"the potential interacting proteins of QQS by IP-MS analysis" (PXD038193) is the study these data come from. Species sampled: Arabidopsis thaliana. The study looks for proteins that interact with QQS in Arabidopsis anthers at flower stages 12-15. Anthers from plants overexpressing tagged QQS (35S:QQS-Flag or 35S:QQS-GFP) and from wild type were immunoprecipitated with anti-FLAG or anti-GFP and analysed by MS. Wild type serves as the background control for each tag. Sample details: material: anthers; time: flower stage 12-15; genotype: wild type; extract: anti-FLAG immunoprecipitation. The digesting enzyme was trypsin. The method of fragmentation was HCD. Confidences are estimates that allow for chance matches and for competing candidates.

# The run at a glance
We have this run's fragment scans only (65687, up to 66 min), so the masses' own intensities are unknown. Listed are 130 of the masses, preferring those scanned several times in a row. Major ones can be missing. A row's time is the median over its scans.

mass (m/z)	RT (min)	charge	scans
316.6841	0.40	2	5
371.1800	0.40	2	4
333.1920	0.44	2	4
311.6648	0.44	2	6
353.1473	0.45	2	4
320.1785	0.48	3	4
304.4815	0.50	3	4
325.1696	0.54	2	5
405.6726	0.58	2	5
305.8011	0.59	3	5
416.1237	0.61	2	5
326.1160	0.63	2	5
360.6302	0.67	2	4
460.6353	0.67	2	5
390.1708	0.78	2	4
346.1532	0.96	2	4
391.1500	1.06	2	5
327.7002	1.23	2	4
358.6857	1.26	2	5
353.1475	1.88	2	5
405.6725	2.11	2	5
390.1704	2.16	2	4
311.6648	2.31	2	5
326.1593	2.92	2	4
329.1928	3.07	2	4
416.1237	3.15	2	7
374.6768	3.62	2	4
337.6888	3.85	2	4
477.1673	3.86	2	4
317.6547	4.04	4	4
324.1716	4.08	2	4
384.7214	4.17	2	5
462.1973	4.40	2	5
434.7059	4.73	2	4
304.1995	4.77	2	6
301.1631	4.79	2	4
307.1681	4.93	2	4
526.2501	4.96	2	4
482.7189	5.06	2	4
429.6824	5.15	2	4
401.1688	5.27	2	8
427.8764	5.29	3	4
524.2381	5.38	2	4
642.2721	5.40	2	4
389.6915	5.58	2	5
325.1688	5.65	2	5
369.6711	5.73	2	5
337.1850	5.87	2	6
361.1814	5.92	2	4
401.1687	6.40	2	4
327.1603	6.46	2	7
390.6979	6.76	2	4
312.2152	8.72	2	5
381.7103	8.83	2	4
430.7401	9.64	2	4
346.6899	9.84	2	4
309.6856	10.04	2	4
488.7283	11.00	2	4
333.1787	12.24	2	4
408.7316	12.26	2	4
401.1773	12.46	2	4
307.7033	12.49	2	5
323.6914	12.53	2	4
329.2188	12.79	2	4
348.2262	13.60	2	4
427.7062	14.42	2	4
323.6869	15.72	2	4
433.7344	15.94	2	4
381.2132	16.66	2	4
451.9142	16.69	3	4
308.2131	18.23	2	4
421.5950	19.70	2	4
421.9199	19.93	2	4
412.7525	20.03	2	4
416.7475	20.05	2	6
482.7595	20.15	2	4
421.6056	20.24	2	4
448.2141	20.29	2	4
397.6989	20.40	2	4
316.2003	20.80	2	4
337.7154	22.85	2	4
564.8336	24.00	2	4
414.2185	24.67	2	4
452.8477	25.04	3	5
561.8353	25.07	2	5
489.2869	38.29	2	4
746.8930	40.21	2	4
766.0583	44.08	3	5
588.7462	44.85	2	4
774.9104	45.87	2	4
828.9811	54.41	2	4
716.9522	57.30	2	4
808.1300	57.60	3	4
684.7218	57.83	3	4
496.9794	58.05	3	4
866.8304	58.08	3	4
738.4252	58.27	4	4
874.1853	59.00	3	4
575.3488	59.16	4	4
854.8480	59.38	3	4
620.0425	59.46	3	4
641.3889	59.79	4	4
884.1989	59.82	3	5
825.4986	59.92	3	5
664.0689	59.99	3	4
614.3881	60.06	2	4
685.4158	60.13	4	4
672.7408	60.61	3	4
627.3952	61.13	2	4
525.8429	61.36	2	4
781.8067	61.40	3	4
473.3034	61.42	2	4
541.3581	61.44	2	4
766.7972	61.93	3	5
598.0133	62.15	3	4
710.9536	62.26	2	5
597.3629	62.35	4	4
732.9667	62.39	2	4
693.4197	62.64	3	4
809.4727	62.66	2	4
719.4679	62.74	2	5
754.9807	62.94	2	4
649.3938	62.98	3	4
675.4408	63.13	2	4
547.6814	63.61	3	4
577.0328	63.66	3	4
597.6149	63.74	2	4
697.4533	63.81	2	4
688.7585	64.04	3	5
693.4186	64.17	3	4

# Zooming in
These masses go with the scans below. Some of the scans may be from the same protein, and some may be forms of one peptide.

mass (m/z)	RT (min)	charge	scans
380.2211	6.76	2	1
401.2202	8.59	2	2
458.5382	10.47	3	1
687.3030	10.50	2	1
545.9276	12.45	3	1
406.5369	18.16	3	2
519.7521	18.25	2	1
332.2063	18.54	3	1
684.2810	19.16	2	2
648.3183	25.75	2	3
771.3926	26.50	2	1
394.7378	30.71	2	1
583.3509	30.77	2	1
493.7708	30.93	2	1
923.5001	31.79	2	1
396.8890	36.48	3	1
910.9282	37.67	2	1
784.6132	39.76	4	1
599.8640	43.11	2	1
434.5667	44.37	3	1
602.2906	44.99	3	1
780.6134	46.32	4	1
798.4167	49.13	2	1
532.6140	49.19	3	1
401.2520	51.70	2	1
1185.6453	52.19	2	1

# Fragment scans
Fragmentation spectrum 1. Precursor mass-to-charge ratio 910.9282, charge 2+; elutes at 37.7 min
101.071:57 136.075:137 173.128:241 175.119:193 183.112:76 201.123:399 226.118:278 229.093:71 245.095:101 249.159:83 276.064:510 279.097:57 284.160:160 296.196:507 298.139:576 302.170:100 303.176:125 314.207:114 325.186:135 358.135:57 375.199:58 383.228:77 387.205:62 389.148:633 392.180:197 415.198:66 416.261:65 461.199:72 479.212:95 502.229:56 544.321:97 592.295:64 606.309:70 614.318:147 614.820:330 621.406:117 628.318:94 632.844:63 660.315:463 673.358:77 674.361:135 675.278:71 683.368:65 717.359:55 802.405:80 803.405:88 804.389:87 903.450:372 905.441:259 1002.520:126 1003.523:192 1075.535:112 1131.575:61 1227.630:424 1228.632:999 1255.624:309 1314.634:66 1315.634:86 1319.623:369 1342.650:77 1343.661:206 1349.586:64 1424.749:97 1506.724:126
Call: DC[+57.0215]LLPM[+15.9949]GITSENVAER
Probability correct: 99%
Also possible: n/a
Source protein: 3-ketoacyl-CoA thiolase 5, peroxisomal (KAT5, Q570C8)
Matched peaks:
175.12: y1
375.20: y3
804.39: y7
1075.54: y10
1319.62: y12
660.32: y12^2
276.06: b2
389.15: b3
502.23: b4
1255.62: y12-CH4SO
628.32: y12-CH4SO^2
284.16: ITS-H2O internal
302.17: ITS internal
387.21: C[+57.0215]LL internal
415.20: LPM[+15.9949]G internal
Another precursor seems to contribute: LSIYDPQVTEEQIQR [z=2] - b2 201.12, y2 303.18, b3 314.21, y3 416.26, y4 544.32, b5 592.30, y5 673.36, y6 802.41, y7 903.45, y8 1002.52, y10 1227.63, y11 1342.65

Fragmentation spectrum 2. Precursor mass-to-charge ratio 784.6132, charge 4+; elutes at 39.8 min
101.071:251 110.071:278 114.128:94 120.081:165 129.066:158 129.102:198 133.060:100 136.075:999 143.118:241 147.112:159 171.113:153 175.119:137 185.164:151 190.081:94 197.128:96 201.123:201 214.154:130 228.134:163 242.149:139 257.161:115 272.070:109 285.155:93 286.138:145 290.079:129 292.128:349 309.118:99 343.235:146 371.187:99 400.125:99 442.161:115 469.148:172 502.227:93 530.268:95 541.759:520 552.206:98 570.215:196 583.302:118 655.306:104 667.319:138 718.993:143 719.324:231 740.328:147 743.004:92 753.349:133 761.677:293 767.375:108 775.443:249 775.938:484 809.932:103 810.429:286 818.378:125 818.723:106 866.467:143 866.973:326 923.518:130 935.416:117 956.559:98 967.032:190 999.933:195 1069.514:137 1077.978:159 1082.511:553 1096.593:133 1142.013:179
Call: AGYYDIGIGAGVESM[+15.9949]STDHIPGGGFHGSNPR
Probability correct: 90%
Also possible: n/a
Source protein: 3-ketoacyl-CoA thiolase 5, peroxisomal (KAT5, Q570C8)
Matched peaks:
175.12: y1
530.27: y5
667.32: y6
1082.51: y11
541.76: y11^2
818.38: y16^2
935.42: y18^2
999.93: y19^2
1077.98: y21^2
718.99: y21^3
1142.01: y23^2
761.68: y23^3
129.07: b2
292.13: b3
570.22: b5
740.33: b7
552.21: b5-H2O
101.07: a2
143.12: IG-CO internal
171.11: IG internal
228.13: GIG internal
242.15: IGA internal
285.16: GAGV internal
286.14: DIG internal
442.16: YYD internal
110.07: imm. H
120.08: imm. F
136.08: imm. Y
719.32: y21^3 M+1

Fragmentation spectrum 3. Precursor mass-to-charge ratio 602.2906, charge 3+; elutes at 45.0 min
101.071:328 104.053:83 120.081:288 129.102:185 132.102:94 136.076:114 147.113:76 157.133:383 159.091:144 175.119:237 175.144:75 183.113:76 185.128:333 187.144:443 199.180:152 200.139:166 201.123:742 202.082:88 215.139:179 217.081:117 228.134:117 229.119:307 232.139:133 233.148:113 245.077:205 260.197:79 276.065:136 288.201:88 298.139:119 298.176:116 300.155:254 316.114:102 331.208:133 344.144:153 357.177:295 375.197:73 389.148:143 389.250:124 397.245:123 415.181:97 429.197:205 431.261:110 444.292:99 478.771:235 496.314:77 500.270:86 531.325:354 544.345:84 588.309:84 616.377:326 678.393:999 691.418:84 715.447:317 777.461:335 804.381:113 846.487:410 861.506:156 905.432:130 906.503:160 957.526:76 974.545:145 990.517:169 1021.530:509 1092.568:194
Compared with scan 1, this peptide measures about 15.99 Da lighter. The peaks in common include that scan's b2, b3, y1, y3 and y7.
Call: DC[+57.0215]LLPMGITSENVAER
Probability correct: 90%
Also possible: n/a
Source protein: 3-ketoacyl-CoA thiolase 5, peroxisomal (KAT5, Q570C8)
Matched peaks:
175.12: y1
375.20: y3
588.31: y5
804.38: y7
905.43: y8
276.07: b2
389.15: b3
104.05: imm. M

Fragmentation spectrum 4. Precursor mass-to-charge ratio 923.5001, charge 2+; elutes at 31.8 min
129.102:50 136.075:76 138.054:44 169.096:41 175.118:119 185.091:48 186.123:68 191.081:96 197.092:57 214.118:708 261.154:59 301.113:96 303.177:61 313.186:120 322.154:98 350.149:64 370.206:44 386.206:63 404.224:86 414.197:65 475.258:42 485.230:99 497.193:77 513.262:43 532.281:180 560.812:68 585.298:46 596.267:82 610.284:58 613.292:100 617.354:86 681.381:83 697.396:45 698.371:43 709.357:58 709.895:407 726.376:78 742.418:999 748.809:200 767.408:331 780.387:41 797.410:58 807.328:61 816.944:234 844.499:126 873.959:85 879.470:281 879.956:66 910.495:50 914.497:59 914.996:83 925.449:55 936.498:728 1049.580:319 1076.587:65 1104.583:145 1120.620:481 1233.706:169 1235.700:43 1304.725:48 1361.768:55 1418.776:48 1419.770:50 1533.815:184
Call: VNVN[+0.9840]GGAIAIGHPLGATGAR
Probability correct: 99%
Also possible: n/a
Source protein: 3-ketoacyl-CoA thiolase 5, peroxisomal (KAT5, Q570C8)
Matched peaks:
175.12: y1
303.18: y3
404.22: y4
475.26: y5
532.28: y6
742.42: y8
879.47: y9
936.50: y10
1049.58: y11
1120.62: y12
560.81: y12^2
1233.71: y13
617.35: y13^2
1304.73: y14
1361.77: y15
681.38: y15^2
1418.78: y16
709.90: y16^2
1533.82: y17
767.41: y17^2
816.94: y18^2
873.96: y19^2
214.12: b2
313.19: b3
485.23: b5
613.29: b7
726.38: b8
797.41: b9
910.50: b10
1104.58: b12
197.09: b2-NH3
596.27: b7-NH3
709.36: b8-NH3
780.39: b9-NH3
186.12: a2
585.30: a7
1076.59: a12
914.50: p-H2O^2
301.11: N[+0.9840]GGA internal
915.00: p-H2O^2 M+1
1419.77: y16 M+1

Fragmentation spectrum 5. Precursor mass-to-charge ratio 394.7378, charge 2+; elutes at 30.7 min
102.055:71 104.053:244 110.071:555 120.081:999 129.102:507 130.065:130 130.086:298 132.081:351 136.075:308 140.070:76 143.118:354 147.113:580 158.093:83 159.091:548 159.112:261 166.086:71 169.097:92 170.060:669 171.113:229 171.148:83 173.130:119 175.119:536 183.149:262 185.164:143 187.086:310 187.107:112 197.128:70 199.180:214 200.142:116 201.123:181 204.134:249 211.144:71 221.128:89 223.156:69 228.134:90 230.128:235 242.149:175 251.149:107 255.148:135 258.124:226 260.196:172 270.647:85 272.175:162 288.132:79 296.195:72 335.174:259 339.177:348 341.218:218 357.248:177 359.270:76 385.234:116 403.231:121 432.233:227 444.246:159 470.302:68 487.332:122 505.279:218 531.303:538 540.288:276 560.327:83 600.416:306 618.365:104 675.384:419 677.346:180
Call: IGLNMIK
Probability correct: 85%
Also possible: n/a
Source protein: hypothetical protein (AT9943_LOCUS18580, A0A7G2F6A7)
Matched peaks:
147.11: y1
260.20: y2
505.28: y4
618.37: y5
675.38: y6
171.11: b2
129.10: y1-H2O
130.09: y1-NH3
143.12: a2
104.05: imm. M

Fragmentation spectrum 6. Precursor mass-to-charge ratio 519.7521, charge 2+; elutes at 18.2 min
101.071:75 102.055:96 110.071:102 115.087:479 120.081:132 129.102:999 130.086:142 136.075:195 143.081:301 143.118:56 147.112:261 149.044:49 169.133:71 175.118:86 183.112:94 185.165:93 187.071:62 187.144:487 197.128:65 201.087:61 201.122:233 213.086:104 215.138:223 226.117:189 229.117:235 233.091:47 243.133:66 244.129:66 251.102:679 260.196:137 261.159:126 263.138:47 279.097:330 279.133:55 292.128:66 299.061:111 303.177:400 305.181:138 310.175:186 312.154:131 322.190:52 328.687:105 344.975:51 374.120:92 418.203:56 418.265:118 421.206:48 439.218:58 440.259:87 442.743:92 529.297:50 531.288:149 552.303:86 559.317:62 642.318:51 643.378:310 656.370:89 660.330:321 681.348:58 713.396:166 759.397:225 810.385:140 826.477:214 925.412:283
Call: IDEELEYK
Probability correct: 99%
Also possible: n/a
Source protein: Subtilisin-like protease SBT1.3 (SBT1.3, Q9FLI4)
Matched peaks:
147.11: y1
310.18: y2
439.22: y3
552.30: y4
681.35: y5
810.39: y6
925.41: y7
229.12: b2
129.10: y1-H2O
130.09: y1-NH3
421.21: y3-H2O
201.12: a2
102.06: imm. E
136.08: imm. Y

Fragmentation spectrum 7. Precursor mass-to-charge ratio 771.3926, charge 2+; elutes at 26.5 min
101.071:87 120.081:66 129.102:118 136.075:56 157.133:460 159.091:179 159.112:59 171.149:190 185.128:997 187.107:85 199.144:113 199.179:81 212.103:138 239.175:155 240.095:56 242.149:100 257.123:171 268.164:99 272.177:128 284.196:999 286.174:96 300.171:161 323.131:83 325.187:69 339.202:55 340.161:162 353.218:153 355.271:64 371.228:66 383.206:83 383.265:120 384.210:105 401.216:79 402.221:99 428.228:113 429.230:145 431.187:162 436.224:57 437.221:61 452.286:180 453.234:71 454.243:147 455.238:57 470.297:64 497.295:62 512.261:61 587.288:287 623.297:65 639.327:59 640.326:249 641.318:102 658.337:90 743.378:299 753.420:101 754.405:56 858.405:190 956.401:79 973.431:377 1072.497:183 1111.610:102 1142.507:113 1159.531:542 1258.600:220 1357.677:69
Call: AIVVSVDDGVRPNSN
Probability correct: 90%
Also possible: n/a
Source protein: 3-ketoacyl-CoA thiolase 5, peroxisomal (KAT5, Q570C8)
Matched peaks:
431.19: y4
587.29: y5
743.38: y7
858.41: y8
973.43: y9
1072.50: y10
1159.53: y11
1258.60: y12
1357.68: y13
185.13: b2
284.20: b3
383.27: b4
470.30: b5
1111.61: b11
956.40: y9-NH3
1142.51: y11-NH3
452.29: b5-H2O
157.13: a2
355.27: a4
159.11: VS-CO internal
171.15: VV-CO internal
187.11: VS internal
199.14: VV internal
212.10: PN internal
268.16: VVS-H2O internal
286.17: VVS internal
455.24: RPNS internal

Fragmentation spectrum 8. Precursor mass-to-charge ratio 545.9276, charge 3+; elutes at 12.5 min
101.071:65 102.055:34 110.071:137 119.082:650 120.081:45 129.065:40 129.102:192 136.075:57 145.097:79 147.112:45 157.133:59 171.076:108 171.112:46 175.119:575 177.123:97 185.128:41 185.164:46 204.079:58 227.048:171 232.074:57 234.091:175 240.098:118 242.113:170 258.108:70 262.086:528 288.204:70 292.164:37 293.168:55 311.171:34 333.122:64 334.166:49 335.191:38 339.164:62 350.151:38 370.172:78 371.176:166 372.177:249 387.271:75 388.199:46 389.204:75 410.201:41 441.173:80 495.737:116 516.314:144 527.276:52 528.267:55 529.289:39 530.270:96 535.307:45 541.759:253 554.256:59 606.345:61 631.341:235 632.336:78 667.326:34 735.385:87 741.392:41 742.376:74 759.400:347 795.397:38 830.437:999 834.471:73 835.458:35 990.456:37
Relative to scan 2, this peptide measures about 1499.66 Da lighter. Recurring here: scan 2's y1, y5, y6 and y11^2.
Call: STDHIPGGGFHGSNPR
Probability correct: 55%
Also possible: n/a
Source protein: 3-ketoacyl-CoA thiolase 5, peroxisomal (KAT5, Q570C8), if the peptide is right
Matched peaks:
175.12: y1
530.27: y5
667.33: y6
334.17: y6^2
541.76: y11^2
441.17: b4
554.26: b5
171.08: b2-H2O
110.07: imm. H
120.08: imm. F

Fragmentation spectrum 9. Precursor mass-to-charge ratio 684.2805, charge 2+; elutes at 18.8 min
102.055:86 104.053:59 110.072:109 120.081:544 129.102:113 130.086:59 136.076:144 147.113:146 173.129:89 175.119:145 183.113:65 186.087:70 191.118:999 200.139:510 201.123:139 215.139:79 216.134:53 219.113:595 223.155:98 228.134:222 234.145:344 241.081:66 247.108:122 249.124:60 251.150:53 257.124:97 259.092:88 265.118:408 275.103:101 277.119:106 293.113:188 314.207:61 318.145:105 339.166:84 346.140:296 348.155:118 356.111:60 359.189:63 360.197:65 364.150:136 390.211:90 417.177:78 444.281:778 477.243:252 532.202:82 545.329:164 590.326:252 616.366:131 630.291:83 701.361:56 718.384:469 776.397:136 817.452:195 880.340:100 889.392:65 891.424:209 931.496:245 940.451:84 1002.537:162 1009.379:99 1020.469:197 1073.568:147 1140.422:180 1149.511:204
Call: NIMENC[+57.0215]MDNAR
Probability correct: 90%
Also possible: n/a
Source protein: Glutamate decarboxylase (AT9943_LOCUS11328, A0A7G2ER20)
Matched peaks:
175.12: y1
360.20: y3
880.34: y7
1009.38: y8
1140.42: y9
228.13: b2
200.14: a2
102.06: imm. E
104.05: imm. M
Another precursor seems to contribute: AFEEDC[+57.0215]ATPISK [z=2] - y1 147.11, b2 219.11, y2 234.15, b3 348.16, y4 444.28, y5 545.33, y6 616.37, y7 776.40, y8 891.42, y9 1020.47, y10 1149.51

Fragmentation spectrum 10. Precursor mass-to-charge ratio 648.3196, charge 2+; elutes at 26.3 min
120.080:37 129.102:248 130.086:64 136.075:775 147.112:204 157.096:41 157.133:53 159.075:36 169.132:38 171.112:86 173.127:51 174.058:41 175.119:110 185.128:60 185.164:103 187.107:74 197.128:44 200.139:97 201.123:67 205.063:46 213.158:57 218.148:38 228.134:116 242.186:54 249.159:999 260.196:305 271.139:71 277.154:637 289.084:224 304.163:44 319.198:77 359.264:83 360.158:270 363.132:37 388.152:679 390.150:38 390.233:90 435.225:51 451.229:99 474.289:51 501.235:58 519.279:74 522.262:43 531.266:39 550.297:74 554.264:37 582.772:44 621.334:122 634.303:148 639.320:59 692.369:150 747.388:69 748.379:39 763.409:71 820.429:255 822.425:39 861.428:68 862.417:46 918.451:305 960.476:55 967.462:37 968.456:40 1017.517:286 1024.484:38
Call: IGTGM[+15.9949]GAAAVFER
Probability correct: 90%
Also possible: n/a
Source protein: 3-ketoacyl-CoA thiolase 5, peroxisomal (KAT5, Q570C8) (or a close relative)
Matched peaks:
175.12: y1
304.16: y2
451.23: y3
550.30: y4
621.33: y5
692.37: y6
763.41: y7
820.43: y8
967.46: y9
1024.48: y10
171.11: b2
554.26: y11-H2O^2
582.77: y12-H2O^2
639.32: p-H2O^2
120.08: imm. F

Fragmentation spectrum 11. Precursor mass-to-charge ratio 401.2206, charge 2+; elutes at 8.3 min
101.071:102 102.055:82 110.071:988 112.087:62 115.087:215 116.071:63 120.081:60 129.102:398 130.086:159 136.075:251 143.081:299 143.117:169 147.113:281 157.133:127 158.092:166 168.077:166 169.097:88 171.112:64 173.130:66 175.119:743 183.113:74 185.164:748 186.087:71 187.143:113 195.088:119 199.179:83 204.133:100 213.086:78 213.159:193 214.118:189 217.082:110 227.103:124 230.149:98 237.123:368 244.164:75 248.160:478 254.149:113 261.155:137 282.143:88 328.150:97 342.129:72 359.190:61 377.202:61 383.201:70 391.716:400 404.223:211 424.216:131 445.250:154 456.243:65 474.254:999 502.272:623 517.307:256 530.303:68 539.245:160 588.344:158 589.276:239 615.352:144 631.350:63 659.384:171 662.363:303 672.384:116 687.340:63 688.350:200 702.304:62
Call: IVDPETK
Probability correct: 99%
Also possible: n/a
Source protein: 3-ketoacyl-CoA thiolase 5, peroxisomal (KAT5, Q570C8)
Matched peaks:
147.11: y1
248.16: y2
377.20: y3
474.25: y4
589.28: y5
688.35: y6
213.16: b2
129.10: y1-H2O
130.09: y1-NH3
230.15: y2-H2O
359.19: y3-H2O
456.24: y4-H2O
185.16: a2
328.15: PET internal
342.13: DPE internal
102.06: imm. E
Another precursor seems to contribute: TYDYGGK [z=2] - y2 204.13, y3 261.16, y4 424.22, y5 539.25, y6 702.30

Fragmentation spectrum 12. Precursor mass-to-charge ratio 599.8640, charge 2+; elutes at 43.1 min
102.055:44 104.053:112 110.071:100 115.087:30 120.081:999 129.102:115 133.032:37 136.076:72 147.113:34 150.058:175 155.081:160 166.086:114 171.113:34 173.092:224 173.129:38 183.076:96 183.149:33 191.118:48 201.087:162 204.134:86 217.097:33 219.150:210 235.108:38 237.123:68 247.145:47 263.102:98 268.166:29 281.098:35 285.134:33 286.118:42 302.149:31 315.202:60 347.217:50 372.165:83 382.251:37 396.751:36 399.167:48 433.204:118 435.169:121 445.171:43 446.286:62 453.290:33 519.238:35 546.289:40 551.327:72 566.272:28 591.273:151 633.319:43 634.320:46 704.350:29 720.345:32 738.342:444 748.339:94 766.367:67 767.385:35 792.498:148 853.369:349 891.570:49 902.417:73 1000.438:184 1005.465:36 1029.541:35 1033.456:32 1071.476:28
Call: IGIKPSPVVAAF
Probability correct: 70%
Also possible: n/a
Source protein: Subtilisin-like protease SBT1.3 (SBT1.3, Q9FLI4), if the peptide is right
Matched peaks:
166.09: y1
237.12: y2
171.11: b2
347.22: b7^2
792.50: b8
396.75: b8^2
891.57: b9
446.29: b9^2
120.08: imm. F

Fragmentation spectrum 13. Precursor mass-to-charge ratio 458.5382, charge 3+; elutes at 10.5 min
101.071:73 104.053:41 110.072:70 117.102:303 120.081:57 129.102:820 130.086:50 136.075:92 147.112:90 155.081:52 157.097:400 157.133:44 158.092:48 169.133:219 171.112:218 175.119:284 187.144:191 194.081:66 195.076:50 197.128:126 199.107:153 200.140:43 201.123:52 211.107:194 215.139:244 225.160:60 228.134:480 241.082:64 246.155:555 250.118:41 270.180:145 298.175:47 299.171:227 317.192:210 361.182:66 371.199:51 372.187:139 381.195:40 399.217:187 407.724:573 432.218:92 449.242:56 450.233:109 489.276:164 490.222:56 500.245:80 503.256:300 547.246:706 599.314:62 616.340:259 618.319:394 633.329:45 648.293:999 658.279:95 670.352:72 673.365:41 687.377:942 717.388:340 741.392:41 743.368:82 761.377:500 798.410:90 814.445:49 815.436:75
Call: EEQDMAAVESHK
Probability correct: 90%
Also possible: n/a
Source protein: 3-ketoacyl-CoA thiolase 5, peroxisomal (KAT5, Q570C8)
Matched peaks:
147.11: y1
371.20: y3
500.25: y4
599.31: y5
670.35: y6
741.39: y7
129.10: y1-H2O
130.09: y1-NH3
241.08: b2-H2O
101.07: imm. Q
104.05: imm. M
110.07: imm. H
Another precursor seems to contribute: VQAIADAAR [z=2] - y1 175.12, b2 228.13, y2 246.16, b3 299.17, y3 317.19, y4 432.22, y5 503.26, y6 616.34, y7 687.38, y8 815.44

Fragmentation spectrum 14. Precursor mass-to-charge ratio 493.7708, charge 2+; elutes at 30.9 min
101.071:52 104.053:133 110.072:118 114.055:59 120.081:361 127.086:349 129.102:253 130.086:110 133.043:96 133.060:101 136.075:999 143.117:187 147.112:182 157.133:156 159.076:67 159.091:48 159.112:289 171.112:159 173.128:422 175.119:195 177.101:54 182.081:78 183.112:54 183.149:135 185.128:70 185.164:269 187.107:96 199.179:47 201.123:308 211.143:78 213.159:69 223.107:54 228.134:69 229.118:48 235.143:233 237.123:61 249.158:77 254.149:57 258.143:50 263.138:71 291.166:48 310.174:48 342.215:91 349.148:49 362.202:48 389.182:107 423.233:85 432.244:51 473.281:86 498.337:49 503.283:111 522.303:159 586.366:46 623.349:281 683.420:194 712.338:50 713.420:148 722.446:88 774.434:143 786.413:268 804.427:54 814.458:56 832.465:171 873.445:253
Call: LSYTVTFR
Probability correct: 99%
Also possible: n/a
Source protein: Subtilisin-like protease SBT1.3 (SBT1.3, Q9FLI4)
Matched peaks:
175.12: y1
423.23: y3
522.30: y4
623.35: y5
786.41: y6
873.45: y7
201.12: b2
183.11: b2-H2O
173.13: a2
120.08: imm. F
136.08: imm. Y

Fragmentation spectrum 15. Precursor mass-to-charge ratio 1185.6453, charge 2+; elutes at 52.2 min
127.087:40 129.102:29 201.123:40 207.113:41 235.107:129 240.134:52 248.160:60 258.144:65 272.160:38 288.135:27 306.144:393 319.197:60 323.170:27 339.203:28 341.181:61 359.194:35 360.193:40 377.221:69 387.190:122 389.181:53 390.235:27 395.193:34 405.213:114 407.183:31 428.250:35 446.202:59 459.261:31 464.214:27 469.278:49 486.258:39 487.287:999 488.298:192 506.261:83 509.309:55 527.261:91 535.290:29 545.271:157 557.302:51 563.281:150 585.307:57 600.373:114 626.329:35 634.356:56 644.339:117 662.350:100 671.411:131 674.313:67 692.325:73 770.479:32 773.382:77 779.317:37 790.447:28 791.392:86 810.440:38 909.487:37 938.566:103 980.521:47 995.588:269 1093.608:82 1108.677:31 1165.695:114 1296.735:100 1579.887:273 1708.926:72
Call: SFAVTGVEPSVMGIGPAVAIPAATK
Probability correct: 99%
Also possible: n/a
Source protein: 3-ketoacyl-CoA thiolase 5, peroxisomal (KAT5, Q570C8)
Matched peaks:
248.16: y2
319.20: y3
390.24: y4
487.29: y5
600.37: y6
671.41: y7
770.48: y8
938.57: y10
995.59: y11
1108.68: y12
1165.70: y13
1296.74: y14
1579.89: y17
790.45: y17^2
1708.93: y18
235.11: b2
306.14: b3
405.21: b4
506.26: b5
563.28: b6
662.35: b7
791.39: b8
129.10: y1-H2O
469.28: y5-H2O
288.14: b3-H2O
545.27: b6-H2O
644.34: b7-H2O
773.38: b8-H2O
207.11: a2
377.22: a4
535.29: a6
634.36: a7
201.12: VT internal
240.13: PAA internal
258.14: VTG internal
272.16: AVT internal
339.20: IGPA internal
341.18: PAAT internal
387.19: TGVE internal
585.31: PSVMGI internal

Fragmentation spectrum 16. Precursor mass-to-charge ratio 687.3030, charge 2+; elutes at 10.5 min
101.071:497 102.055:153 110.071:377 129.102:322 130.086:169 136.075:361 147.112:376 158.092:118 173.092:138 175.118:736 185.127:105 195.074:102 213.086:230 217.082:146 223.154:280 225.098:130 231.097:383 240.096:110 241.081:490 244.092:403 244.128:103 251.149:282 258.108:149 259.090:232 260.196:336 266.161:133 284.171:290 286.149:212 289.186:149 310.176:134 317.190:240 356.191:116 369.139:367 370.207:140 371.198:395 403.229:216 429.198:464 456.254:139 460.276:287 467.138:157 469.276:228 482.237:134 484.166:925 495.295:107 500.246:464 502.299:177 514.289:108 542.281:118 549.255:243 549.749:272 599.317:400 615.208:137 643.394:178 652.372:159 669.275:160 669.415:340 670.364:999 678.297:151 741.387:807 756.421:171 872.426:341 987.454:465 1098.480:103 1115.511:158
The same neutral mass as scan 13, in a different charge state and at about the same time. The peaks in common include that scan's y1, y4, y5 and y7.
Call: EEQDMAAVESHK
Probability correct: 99%
Also possible: n/a
Source protein: 3-ketoacyl-CoA thiolase 5, peroxisomal (KAT5, Q570C8)
Matched peaks:
147.11: y1
284.17: y2
500.25: y4
599.32: y5
741.39: y7
872.43: y8
987.45: y9
1115.51: y10
259.09: b2
129.10: y1-H2O
130.09: y1-NH3
266.16: y2-H2O
482.24: y4-H2O
1098.48: y10-NH3
549.26: y10-H2O^2
549.75: y10-NH3^2
241.08: b2-H2O
369.14: b3-H2O
484.17: b4-H2O
615.21: b5-H2O
102.06: a1
231.10: a2
678.30: p-H2O^2
217.08: ES internal
225.10: SH internal
240.10: EQ-H2O internal
244.09: QD internal
258.11: EQ internal
101.07: imm. Q
110.07: imm. H

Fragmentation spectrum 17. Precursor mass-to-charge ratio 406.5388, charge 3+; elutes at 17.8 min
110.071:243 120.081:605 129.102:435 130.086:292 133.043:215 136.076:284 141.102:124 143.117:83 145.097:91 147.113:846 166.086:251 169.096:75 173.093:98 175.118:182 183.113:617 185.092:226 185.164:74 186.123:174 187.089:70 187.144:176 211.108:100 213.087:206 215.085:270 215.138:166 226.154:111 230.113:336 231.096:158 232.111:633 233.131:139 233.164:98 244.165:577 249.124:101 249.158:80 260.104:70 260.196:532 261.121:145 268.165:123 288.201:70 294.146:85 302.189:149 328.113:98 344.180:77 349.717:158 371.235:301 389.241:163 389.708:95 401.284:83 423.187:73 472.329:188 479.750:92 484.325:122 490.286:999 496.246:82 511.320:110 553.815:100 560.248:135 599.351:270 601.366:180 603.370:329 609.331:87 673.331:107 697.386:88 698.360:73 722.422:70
Call: C[+57.0215]VATLLHEM[+15.9949]K
Probability correct: 99%
Also possible: n/a
Source protein: 3-ketoacyl-CoA thiolase 5, peroxisomal (KAT5, Q570C8) (or a close relative)
Matched peaks:
147.11: y1
294.15: y2
423.19: y3
560.25: y4
673.33: y5
479.75: y8^2
260.10: b2
129.10: y1-H2O
130.09: y1-NH3
496.25: y4-CH4SO
609.33: y5-CH4SO
133.04: a1
232.11: a2
110.07: imm. H

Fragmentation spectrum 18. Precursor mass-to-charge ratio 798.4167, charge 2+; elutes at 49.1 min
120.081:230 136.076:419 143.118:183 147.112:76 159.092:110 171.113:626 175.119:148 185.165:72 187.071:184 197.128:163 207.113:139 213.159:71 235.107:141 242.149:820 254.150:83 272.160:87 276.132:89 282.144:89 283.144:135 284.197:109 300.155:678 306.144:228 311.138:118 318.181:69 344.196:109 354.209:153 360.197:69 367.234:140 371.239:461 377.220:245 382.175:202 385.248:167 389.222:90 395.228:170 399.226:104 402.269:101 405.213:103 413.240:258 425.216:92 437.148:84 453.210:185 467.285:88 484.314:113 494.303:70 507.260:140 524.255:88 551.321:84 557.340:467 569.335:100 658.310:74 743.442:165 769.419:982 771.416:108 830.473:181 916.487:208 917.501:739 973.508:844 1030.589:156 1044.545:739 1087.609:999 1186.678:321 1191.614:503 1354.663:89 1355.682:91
Call: VAAYFAGFPDSVPVR
Probability correct: 99%
Also possible: n/a
Source protein: 3-ketoacyl-CoA thiolase 5, peroxisomal (KAT5, Q570C8)
Matched peaks:
175.12: y1
371.24: y3
557.34: y5
769.42: y7
916.49: y8
973.51: y9
1044.55: y10
1191.61: y11
171.11: b2
242.15: b3
405.21: b4
354.21: y3-NH3
143.12: a2
377.22: a4
197.13: VP internal
207.11: AY-CO internal
235.11: AY internal
276.13: FAG internal
283.14: YF-CO internal
306.14: AAY internal
311.14: YF internal
382.18: AYF internal
453.21: AAYF internal
120.08: imm. F
136.08: imm. Y

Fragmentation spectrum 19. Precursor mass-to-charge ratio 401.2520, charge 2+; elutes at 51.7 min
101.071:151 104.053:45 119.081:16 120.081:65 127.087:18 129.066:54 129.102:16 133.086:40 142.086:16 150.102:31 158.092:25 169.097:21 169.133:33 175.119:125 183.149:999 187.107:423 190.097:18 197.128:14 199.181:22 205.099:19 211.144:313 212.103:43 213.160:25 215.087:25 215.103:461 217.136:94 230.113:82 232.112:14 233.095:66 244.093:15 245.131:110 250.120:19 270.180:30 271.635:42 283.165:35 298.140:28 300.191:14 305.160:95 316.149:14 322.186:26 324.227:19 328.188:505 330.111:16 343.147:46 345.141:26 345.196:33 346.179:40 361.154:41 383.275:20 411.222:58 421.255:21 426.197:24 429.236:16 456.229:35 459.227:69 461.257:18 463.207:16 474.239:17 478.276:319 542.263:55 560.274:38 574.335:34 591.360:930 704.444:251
Call: PILGVFR
Probability correct: 99%
Also possible: n/a
Source protein: 3-ketoacyl-CoA thiolase 5, peroxisomal (KAT5, Q570C8) (or a close relative)
Matched peaks:
175.12: y1
322.19: y2
421.26: y3
478.28: y4
591.36: y5
704.44: y6
211.14: b2
324.23: b3
158.09: y1-NH3
305.16: y2-NH3
574.34: y5-NH3
183.15: a2
270.18: LGV internal
120.08: imm. F

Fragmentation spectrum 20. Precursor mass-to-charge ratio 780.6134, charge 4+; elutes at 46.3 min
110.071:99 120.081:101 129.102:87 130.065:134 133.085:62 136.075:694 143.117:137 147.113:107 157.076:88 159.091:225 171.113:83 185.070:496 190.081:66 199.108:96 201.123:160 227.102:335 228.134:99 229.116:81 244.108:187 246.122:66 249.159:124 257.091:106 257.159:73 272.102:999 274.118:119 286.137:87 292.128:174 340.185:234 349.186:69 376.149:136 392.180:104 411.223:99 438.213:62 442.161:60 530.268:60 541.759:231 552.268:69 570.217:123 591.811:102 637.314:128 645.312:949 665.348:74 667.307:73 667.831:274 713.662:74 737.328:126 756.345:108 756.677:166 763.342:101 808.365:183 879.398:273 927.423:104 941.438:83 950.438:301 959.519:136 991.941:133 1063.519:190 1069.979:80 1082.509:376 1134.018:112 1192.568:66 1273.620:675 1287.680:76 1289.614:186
Compared with scan 2, this peptide measures about 16.00 Da lighter. Shared peaks include that scan's b3, b5, y5, y11 and y11^2. Moved by the same mass, divided by the ion's charge: scan 2's y18^2 to 927.42, y19^2 to 991.94, y21^2 to 1069.98, y21^3 to 713.66, y23^2 to 1134.02.
Call: AGYYDIGIGAGVESMSTDHIPGGGFHGSNPR
Probability correct: 90%
Also possible: n/a
Source protein: 3-ketoacyl-CoA thiolase 5, peroxisomal (KAT5, Q570C8)
Matched peaks:
530.27: y5
1082.51: y11
541.76: y11^2
927.42: y18^2
991.94: y19^2
1069.98: y21^2
713.66: y21^3
1134.02: y23^2
756.35: y23^3
292.13: b3
570.22: b5
274.12: b3-H2O
228.13: GIG internal
286.14: DIG internal
392.18: YDI internal
442.16: YYD internal
110.07: imm. H
120.08: imm. F
136.08: imm. Y
756.68: y23^3 M+1

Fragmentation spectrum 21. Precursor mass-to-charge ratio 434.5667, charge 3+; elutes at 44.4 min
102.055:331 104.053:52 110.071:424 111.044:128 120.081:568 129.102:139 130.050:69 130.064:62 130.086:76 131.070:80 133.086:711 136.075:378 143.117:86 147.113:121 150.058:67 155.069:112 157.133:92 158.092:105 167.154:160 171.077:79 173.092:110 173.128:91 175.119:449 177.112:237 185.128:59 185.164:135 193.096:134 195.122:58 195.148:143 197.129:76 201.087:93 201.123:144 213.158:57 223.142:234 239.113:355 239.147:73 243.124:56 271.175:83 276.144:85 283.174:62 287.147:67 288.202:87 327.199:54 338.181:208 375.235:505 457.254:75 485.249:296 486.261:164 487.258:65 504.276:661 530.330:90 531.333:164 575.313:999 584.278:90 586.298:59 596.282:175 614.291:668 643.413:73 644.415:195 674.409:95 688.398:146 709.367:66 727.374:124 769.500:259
Call: HTVFEIAESLR
Probability correct: 99%
Also possible: n/a
Source protein: Glutamate decarboxylase (AT9943_LOCUS11328, A0A7G2ER20)
Matched peaks:
175.12: y1
288.20: y2
375.24: y3
504.28: y4
575.31: y5
688.40: y6
239.11: b2
338.18: b3
485.25: b4
614.29: b5
727.37: b6
158.09: y1-NH3
271.18: y2-NH3
486.26: y4-H2O
596.28: b5-H2O
709.37: b6-H2O
457.25: a4
586.30: a5
157.13: IA-CO internal
173.09: AE-CO internal
173.13: TV-CO internal
185.13: IA internal
201.09: AE internal
201.12: TV internal
102.06: imm. E
110.07: imm. H
120.08: imm. F

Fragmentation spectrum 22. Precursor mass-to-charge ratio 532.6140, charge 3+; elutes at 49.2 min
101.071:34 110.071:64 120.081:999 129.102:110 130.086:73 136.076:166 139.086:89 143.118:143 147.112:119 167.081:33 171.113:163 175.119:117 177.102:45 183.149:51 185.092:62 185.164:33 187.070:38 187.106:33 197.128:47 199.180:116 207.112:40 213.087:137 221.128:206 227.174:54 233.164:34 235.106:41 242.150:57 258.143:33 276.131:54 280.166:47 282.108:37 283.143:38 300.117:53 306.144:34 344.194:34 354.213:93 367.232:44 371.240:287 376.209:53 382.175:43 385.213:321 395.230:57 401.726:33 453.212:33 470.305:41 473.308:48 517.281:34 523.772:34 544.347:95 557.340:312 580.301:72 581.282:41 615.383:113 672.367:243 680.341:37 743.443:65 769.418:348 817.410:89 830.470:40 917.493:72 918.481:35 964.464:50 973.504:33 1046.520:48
The same neutral mass as scan 18, at another charge and at about the same time. The peaks in common include that scan's b2, b3, y1, y3, y5, y7 and y9.
Call: VAAYFAGFPDSVPVR
Probability correct: 99%
Also possible: n/a
Source protein: 3-ketoacyl-CoA thiolase 5, peroxisomal (KAT5, Q570C8)
Matched peaks:
175.12: y1
371.24: y3
470.31: y4
557.34: y5
672.37: y6
769.42: y7
385.21: y7^2
973.50: y9
171.11: b2
242.15: b3
680.34: b7
354.21: y3-NH3
376.21: y7-H2O^2
143.12: a2
185.09: PD-CO internal
187.11: SV internal
197.13: VP internal
207.11: AY-CO internal
213.09: PD internal
235.11: AY internal
282.11: PDS-H2O internal
300.12: PDS internal
306.14: AAY internal
382.18: AYF internal
453.21: AAYF internal
120.08: imm. F
136.08: imm. Y

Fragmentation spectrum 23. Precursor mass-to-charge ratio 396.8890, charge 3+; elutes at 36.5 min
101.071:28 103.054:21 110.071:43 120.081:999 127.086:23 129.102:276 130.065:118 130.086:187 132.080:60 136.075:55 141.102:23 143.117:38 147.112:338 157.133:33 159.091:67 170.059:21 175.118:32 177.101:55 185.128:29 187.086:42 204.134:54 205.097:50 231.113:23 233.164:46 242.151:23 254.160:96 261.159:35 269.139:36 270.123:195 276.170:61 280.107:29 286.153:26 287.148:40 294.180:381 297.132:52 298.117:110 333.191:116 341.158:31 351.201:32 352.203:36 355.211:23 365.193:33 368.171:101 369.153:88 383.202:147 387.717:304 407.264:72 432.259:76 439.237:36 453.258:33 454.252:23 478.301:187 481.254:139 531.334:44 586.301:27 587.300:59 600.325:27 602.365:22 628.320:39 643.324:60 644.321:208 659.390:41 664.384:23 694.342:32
Call: RPEFGGLVWK
Probability correct: 99%
Also possible: n/a
Source protein: Subtilisin-like protease SBT1.3 (SBT1.3, Q9FLI4)
Matched peaks:
147.11: y1
333.19: y2
432.26: y3
602.37: y5
659.39: y6
254.16: b2
383.20: b3
129.10: y1-H2O
130.09: y1-NH3
365.19: b3-H2O
355.21: a3
177.10: FG-CO internal
205.10: FG internal
286.15: VW internal
120.08: imm. F
159.09: imm. W

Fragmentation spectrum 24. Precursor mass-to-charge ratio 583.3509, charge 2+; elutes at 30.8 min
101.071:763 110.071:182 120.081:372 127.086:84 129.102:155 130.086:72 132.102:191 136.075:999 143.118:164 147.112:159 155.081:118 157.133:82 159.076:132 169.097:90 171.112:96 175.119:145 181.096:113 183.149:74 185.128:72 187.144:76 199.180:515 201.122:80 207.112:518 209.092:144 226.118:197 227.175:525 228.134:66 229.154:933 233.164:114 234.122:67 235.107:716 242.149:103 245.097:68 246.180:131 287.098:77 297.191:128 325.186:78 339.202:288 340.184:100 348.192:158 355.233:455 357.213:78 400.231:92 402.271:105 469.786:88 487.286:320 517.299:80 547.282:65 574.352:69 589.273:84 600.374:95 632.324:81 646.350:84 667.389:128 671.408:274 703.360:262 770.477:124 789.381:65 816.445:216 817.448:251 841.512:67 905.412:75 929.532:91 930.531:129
Against scan 15, this peptide measures about 1204.59 Da lighter. The peaks in common include that scan's y5, y6, y7 and y8.
Call: GIGPAVAIPAATK
Probability correct: 90%
Also possible: n/a
Source protein: 3-ketoacyl-CoA thiolase 5, peroxisomal (KAT5, Q570C8)
Matched peaks:
147.11: y1
487.29: y5
600.37: y6
671.41: y7
770.48: y8
841.51: y9
469.79: y10^2
171.11: b2
228.13: b3
325.19: b4
129.10: y1-H2O
130.09: y1-NH3
143.12: a2
297.19: a4

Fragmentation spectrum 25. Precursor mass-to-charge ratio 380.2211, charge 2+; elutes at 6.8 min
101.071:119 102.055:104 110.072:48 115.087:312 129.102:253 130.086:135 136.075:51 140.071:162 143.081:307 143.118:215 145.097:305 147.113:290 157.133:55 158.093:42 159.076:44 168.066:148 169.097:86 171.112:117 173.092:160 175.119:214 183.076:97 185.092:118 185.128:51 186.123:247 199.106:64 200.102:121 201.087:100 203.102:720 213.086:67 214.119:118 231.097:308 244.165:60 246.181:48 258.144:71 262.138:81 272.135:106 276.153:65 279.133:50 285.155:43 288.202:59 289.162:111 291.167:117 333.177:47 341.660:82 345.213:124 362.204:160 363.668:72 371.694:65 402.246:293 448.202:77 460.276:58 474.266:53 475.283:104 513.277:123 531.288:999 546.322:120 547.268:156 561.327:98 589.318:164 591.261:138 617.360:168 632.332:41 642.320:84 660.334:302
Call: AAAAIASGK
Probability correct: 99%
Also possible: n/a
Source protein: 3-ketoacyl-CoA thiolase 5, peroxisomal (KAT5, Q570C8)
Matched peaks:
147.11: y1
291.17: y3
362.20: y4
475.28: y5
546.32: y6
617.36: y7
143.08: b2
214.12: b3
285.16: b4
129.10: y1-H2O
130.09: y1-NH3
173.09: y4-NH3^2
115.09: a2
186.12: a3

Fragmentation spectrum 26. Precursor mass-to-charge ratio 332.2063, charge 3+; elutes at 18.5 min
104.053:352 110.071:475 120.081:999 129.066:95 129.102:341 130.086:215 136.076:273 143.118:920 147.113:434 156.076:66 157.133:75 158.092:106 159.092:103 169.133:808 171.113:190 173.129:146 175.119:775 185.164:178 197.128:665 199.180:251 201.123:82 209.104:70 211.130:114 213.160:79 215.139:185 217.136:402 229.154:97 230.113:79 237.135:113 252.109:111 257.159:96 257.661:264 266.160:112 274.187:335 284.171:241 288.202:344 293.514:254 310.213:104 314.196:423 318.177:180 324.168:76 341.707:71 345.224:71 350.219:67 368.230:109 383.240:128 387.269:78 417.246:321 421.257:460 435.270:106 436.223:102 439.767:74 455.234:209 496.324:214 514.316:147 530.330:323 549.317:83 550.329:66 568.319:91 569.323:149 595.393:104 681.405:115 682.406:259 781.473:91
Call: GLAGTVLVHK
Probability correct: 99%
Also possible: n/a
Source protein: Glutamate decarboxylase (AT9943_LOCUS11328, A0A7G2ER20)
Matched peaks:
147.11: y1
284.17: y2
383.24: y3
496.32: y4
595.39: y5
171.11: b2
129.10: y1-H2O
130.09: y1-NH3
266.16: y2-H2O
368.23: y7-H2O^2
143.12: a2
230.11: AGT internal
350.22: LVH internal
110.07: imm. H

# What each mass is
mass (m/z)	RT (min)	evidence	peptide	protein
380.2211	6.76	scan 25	AAAAIASGK	KAT5
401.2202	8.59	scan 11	IVDPETK	KAT5
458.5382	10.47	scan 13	EEQDMAAVESHK	KAT5
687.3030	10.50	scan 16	EEQDMAAVESHK	KAT5
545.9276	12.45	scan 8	STDHIPGGGFHGSNPR (uncertain)	KAT5, if the peptide is right
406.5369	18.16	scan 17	C[+57.0215]VATLLHEM[+15.9949]K	KAT5 (or a close relative)
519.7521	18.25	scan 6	IDEELEYK	SBT1.3
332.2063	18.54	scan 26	GLAGTVLVHK	Glutamate decarboxylase (A0A7G2ER20)
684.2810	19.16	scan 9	NIMENC[+57.0215]MDNAR	Glutamate decarboxylase (A0A7G2ER20)
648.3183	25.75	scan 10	IGTGM[+15.9949]GAAAVFER	KAT5 (or a close relative)
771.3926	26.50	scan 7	AIVVSVDDGVRPNSN	KAT5
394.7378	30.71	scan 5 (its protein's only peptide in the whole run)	IGLNMIK	hypothetical protein (A0A7G2F6A7) (rests on one peptide)
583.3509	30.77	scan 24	GIGPAVAIPAATK	KAT5
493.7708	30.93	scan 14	LSYTVTFR	SBT1.3
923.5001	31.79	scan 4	VNVN[+0.9840]GGAIAIGHPLGATGAR	KAT5
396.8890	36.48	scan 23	RPEFGGLVWK	SBT1.3
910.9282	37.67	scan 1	DC[+57.0215]LLPM[+15.9949]GITSENVAER	KAT5
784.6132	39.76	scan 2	AGYYDIGIGAGVESM[+15.9949]STDHIPGGGFHGSNPR	KAT5
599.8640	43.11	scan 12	IGIKPSPVVAAF (uncertain)	SBT1.3, if the peptide is right
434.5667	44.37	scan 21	HTVFEIAESLR	Glutamate decarboxylase (A0A7G2ER20)
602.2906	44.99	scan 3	DC[+57.0215]LLPMGITSENVAER	KAT5
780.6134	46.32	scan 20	AGYYDIGIGAGVESMSTDHIPGGGFHGSNPR	KAT5
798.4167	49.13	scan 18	VAAYFAGFPDSVPVR	KAT5
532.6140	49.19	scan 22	VAAYFAGFPDSVPVR	KAT5
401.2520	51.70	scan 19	PILGVFR	KAT5 (or a close relative)
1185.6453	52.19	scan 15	SFAVTGVEPSVMGIGPAVAIPAATK	KAT5

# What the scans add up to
- Scans 1, 2, 3, 4, 7, 10, 11, 13, 15, 16, 17, 18, 19, 20, 22, 24 and 25: 13 peptides of 3-ketoacyl-CoA thiolase 5, peroxisomal (KAT5, Q570C8). These scans cover residues 117-131, 153-183, 192-207, 213-224, 226-234, 246-252, 256-270, 316-347, 383-412 and 427-439 of its 457 residues. 3 of the peptides could also come from a close relative. Scan 8 may belong here too.
- Scans 6, 14 and 23: 3 peptides of Subtilisin-like protease SBT1.3 (SBT1.3, Q9FLI4). These scans cover residues 212-219, 739-746 and 753-762 of its 780 residues. Scan 12 may belong here too.
- Scans 9, 21 and 26: 3 peptides of Glutamate decarboxylase (AT9943_LOCUS11328, A0A7G2ER20). These scans cover residues 175-184, 949-959 and 993-1003 of its 1102 residues.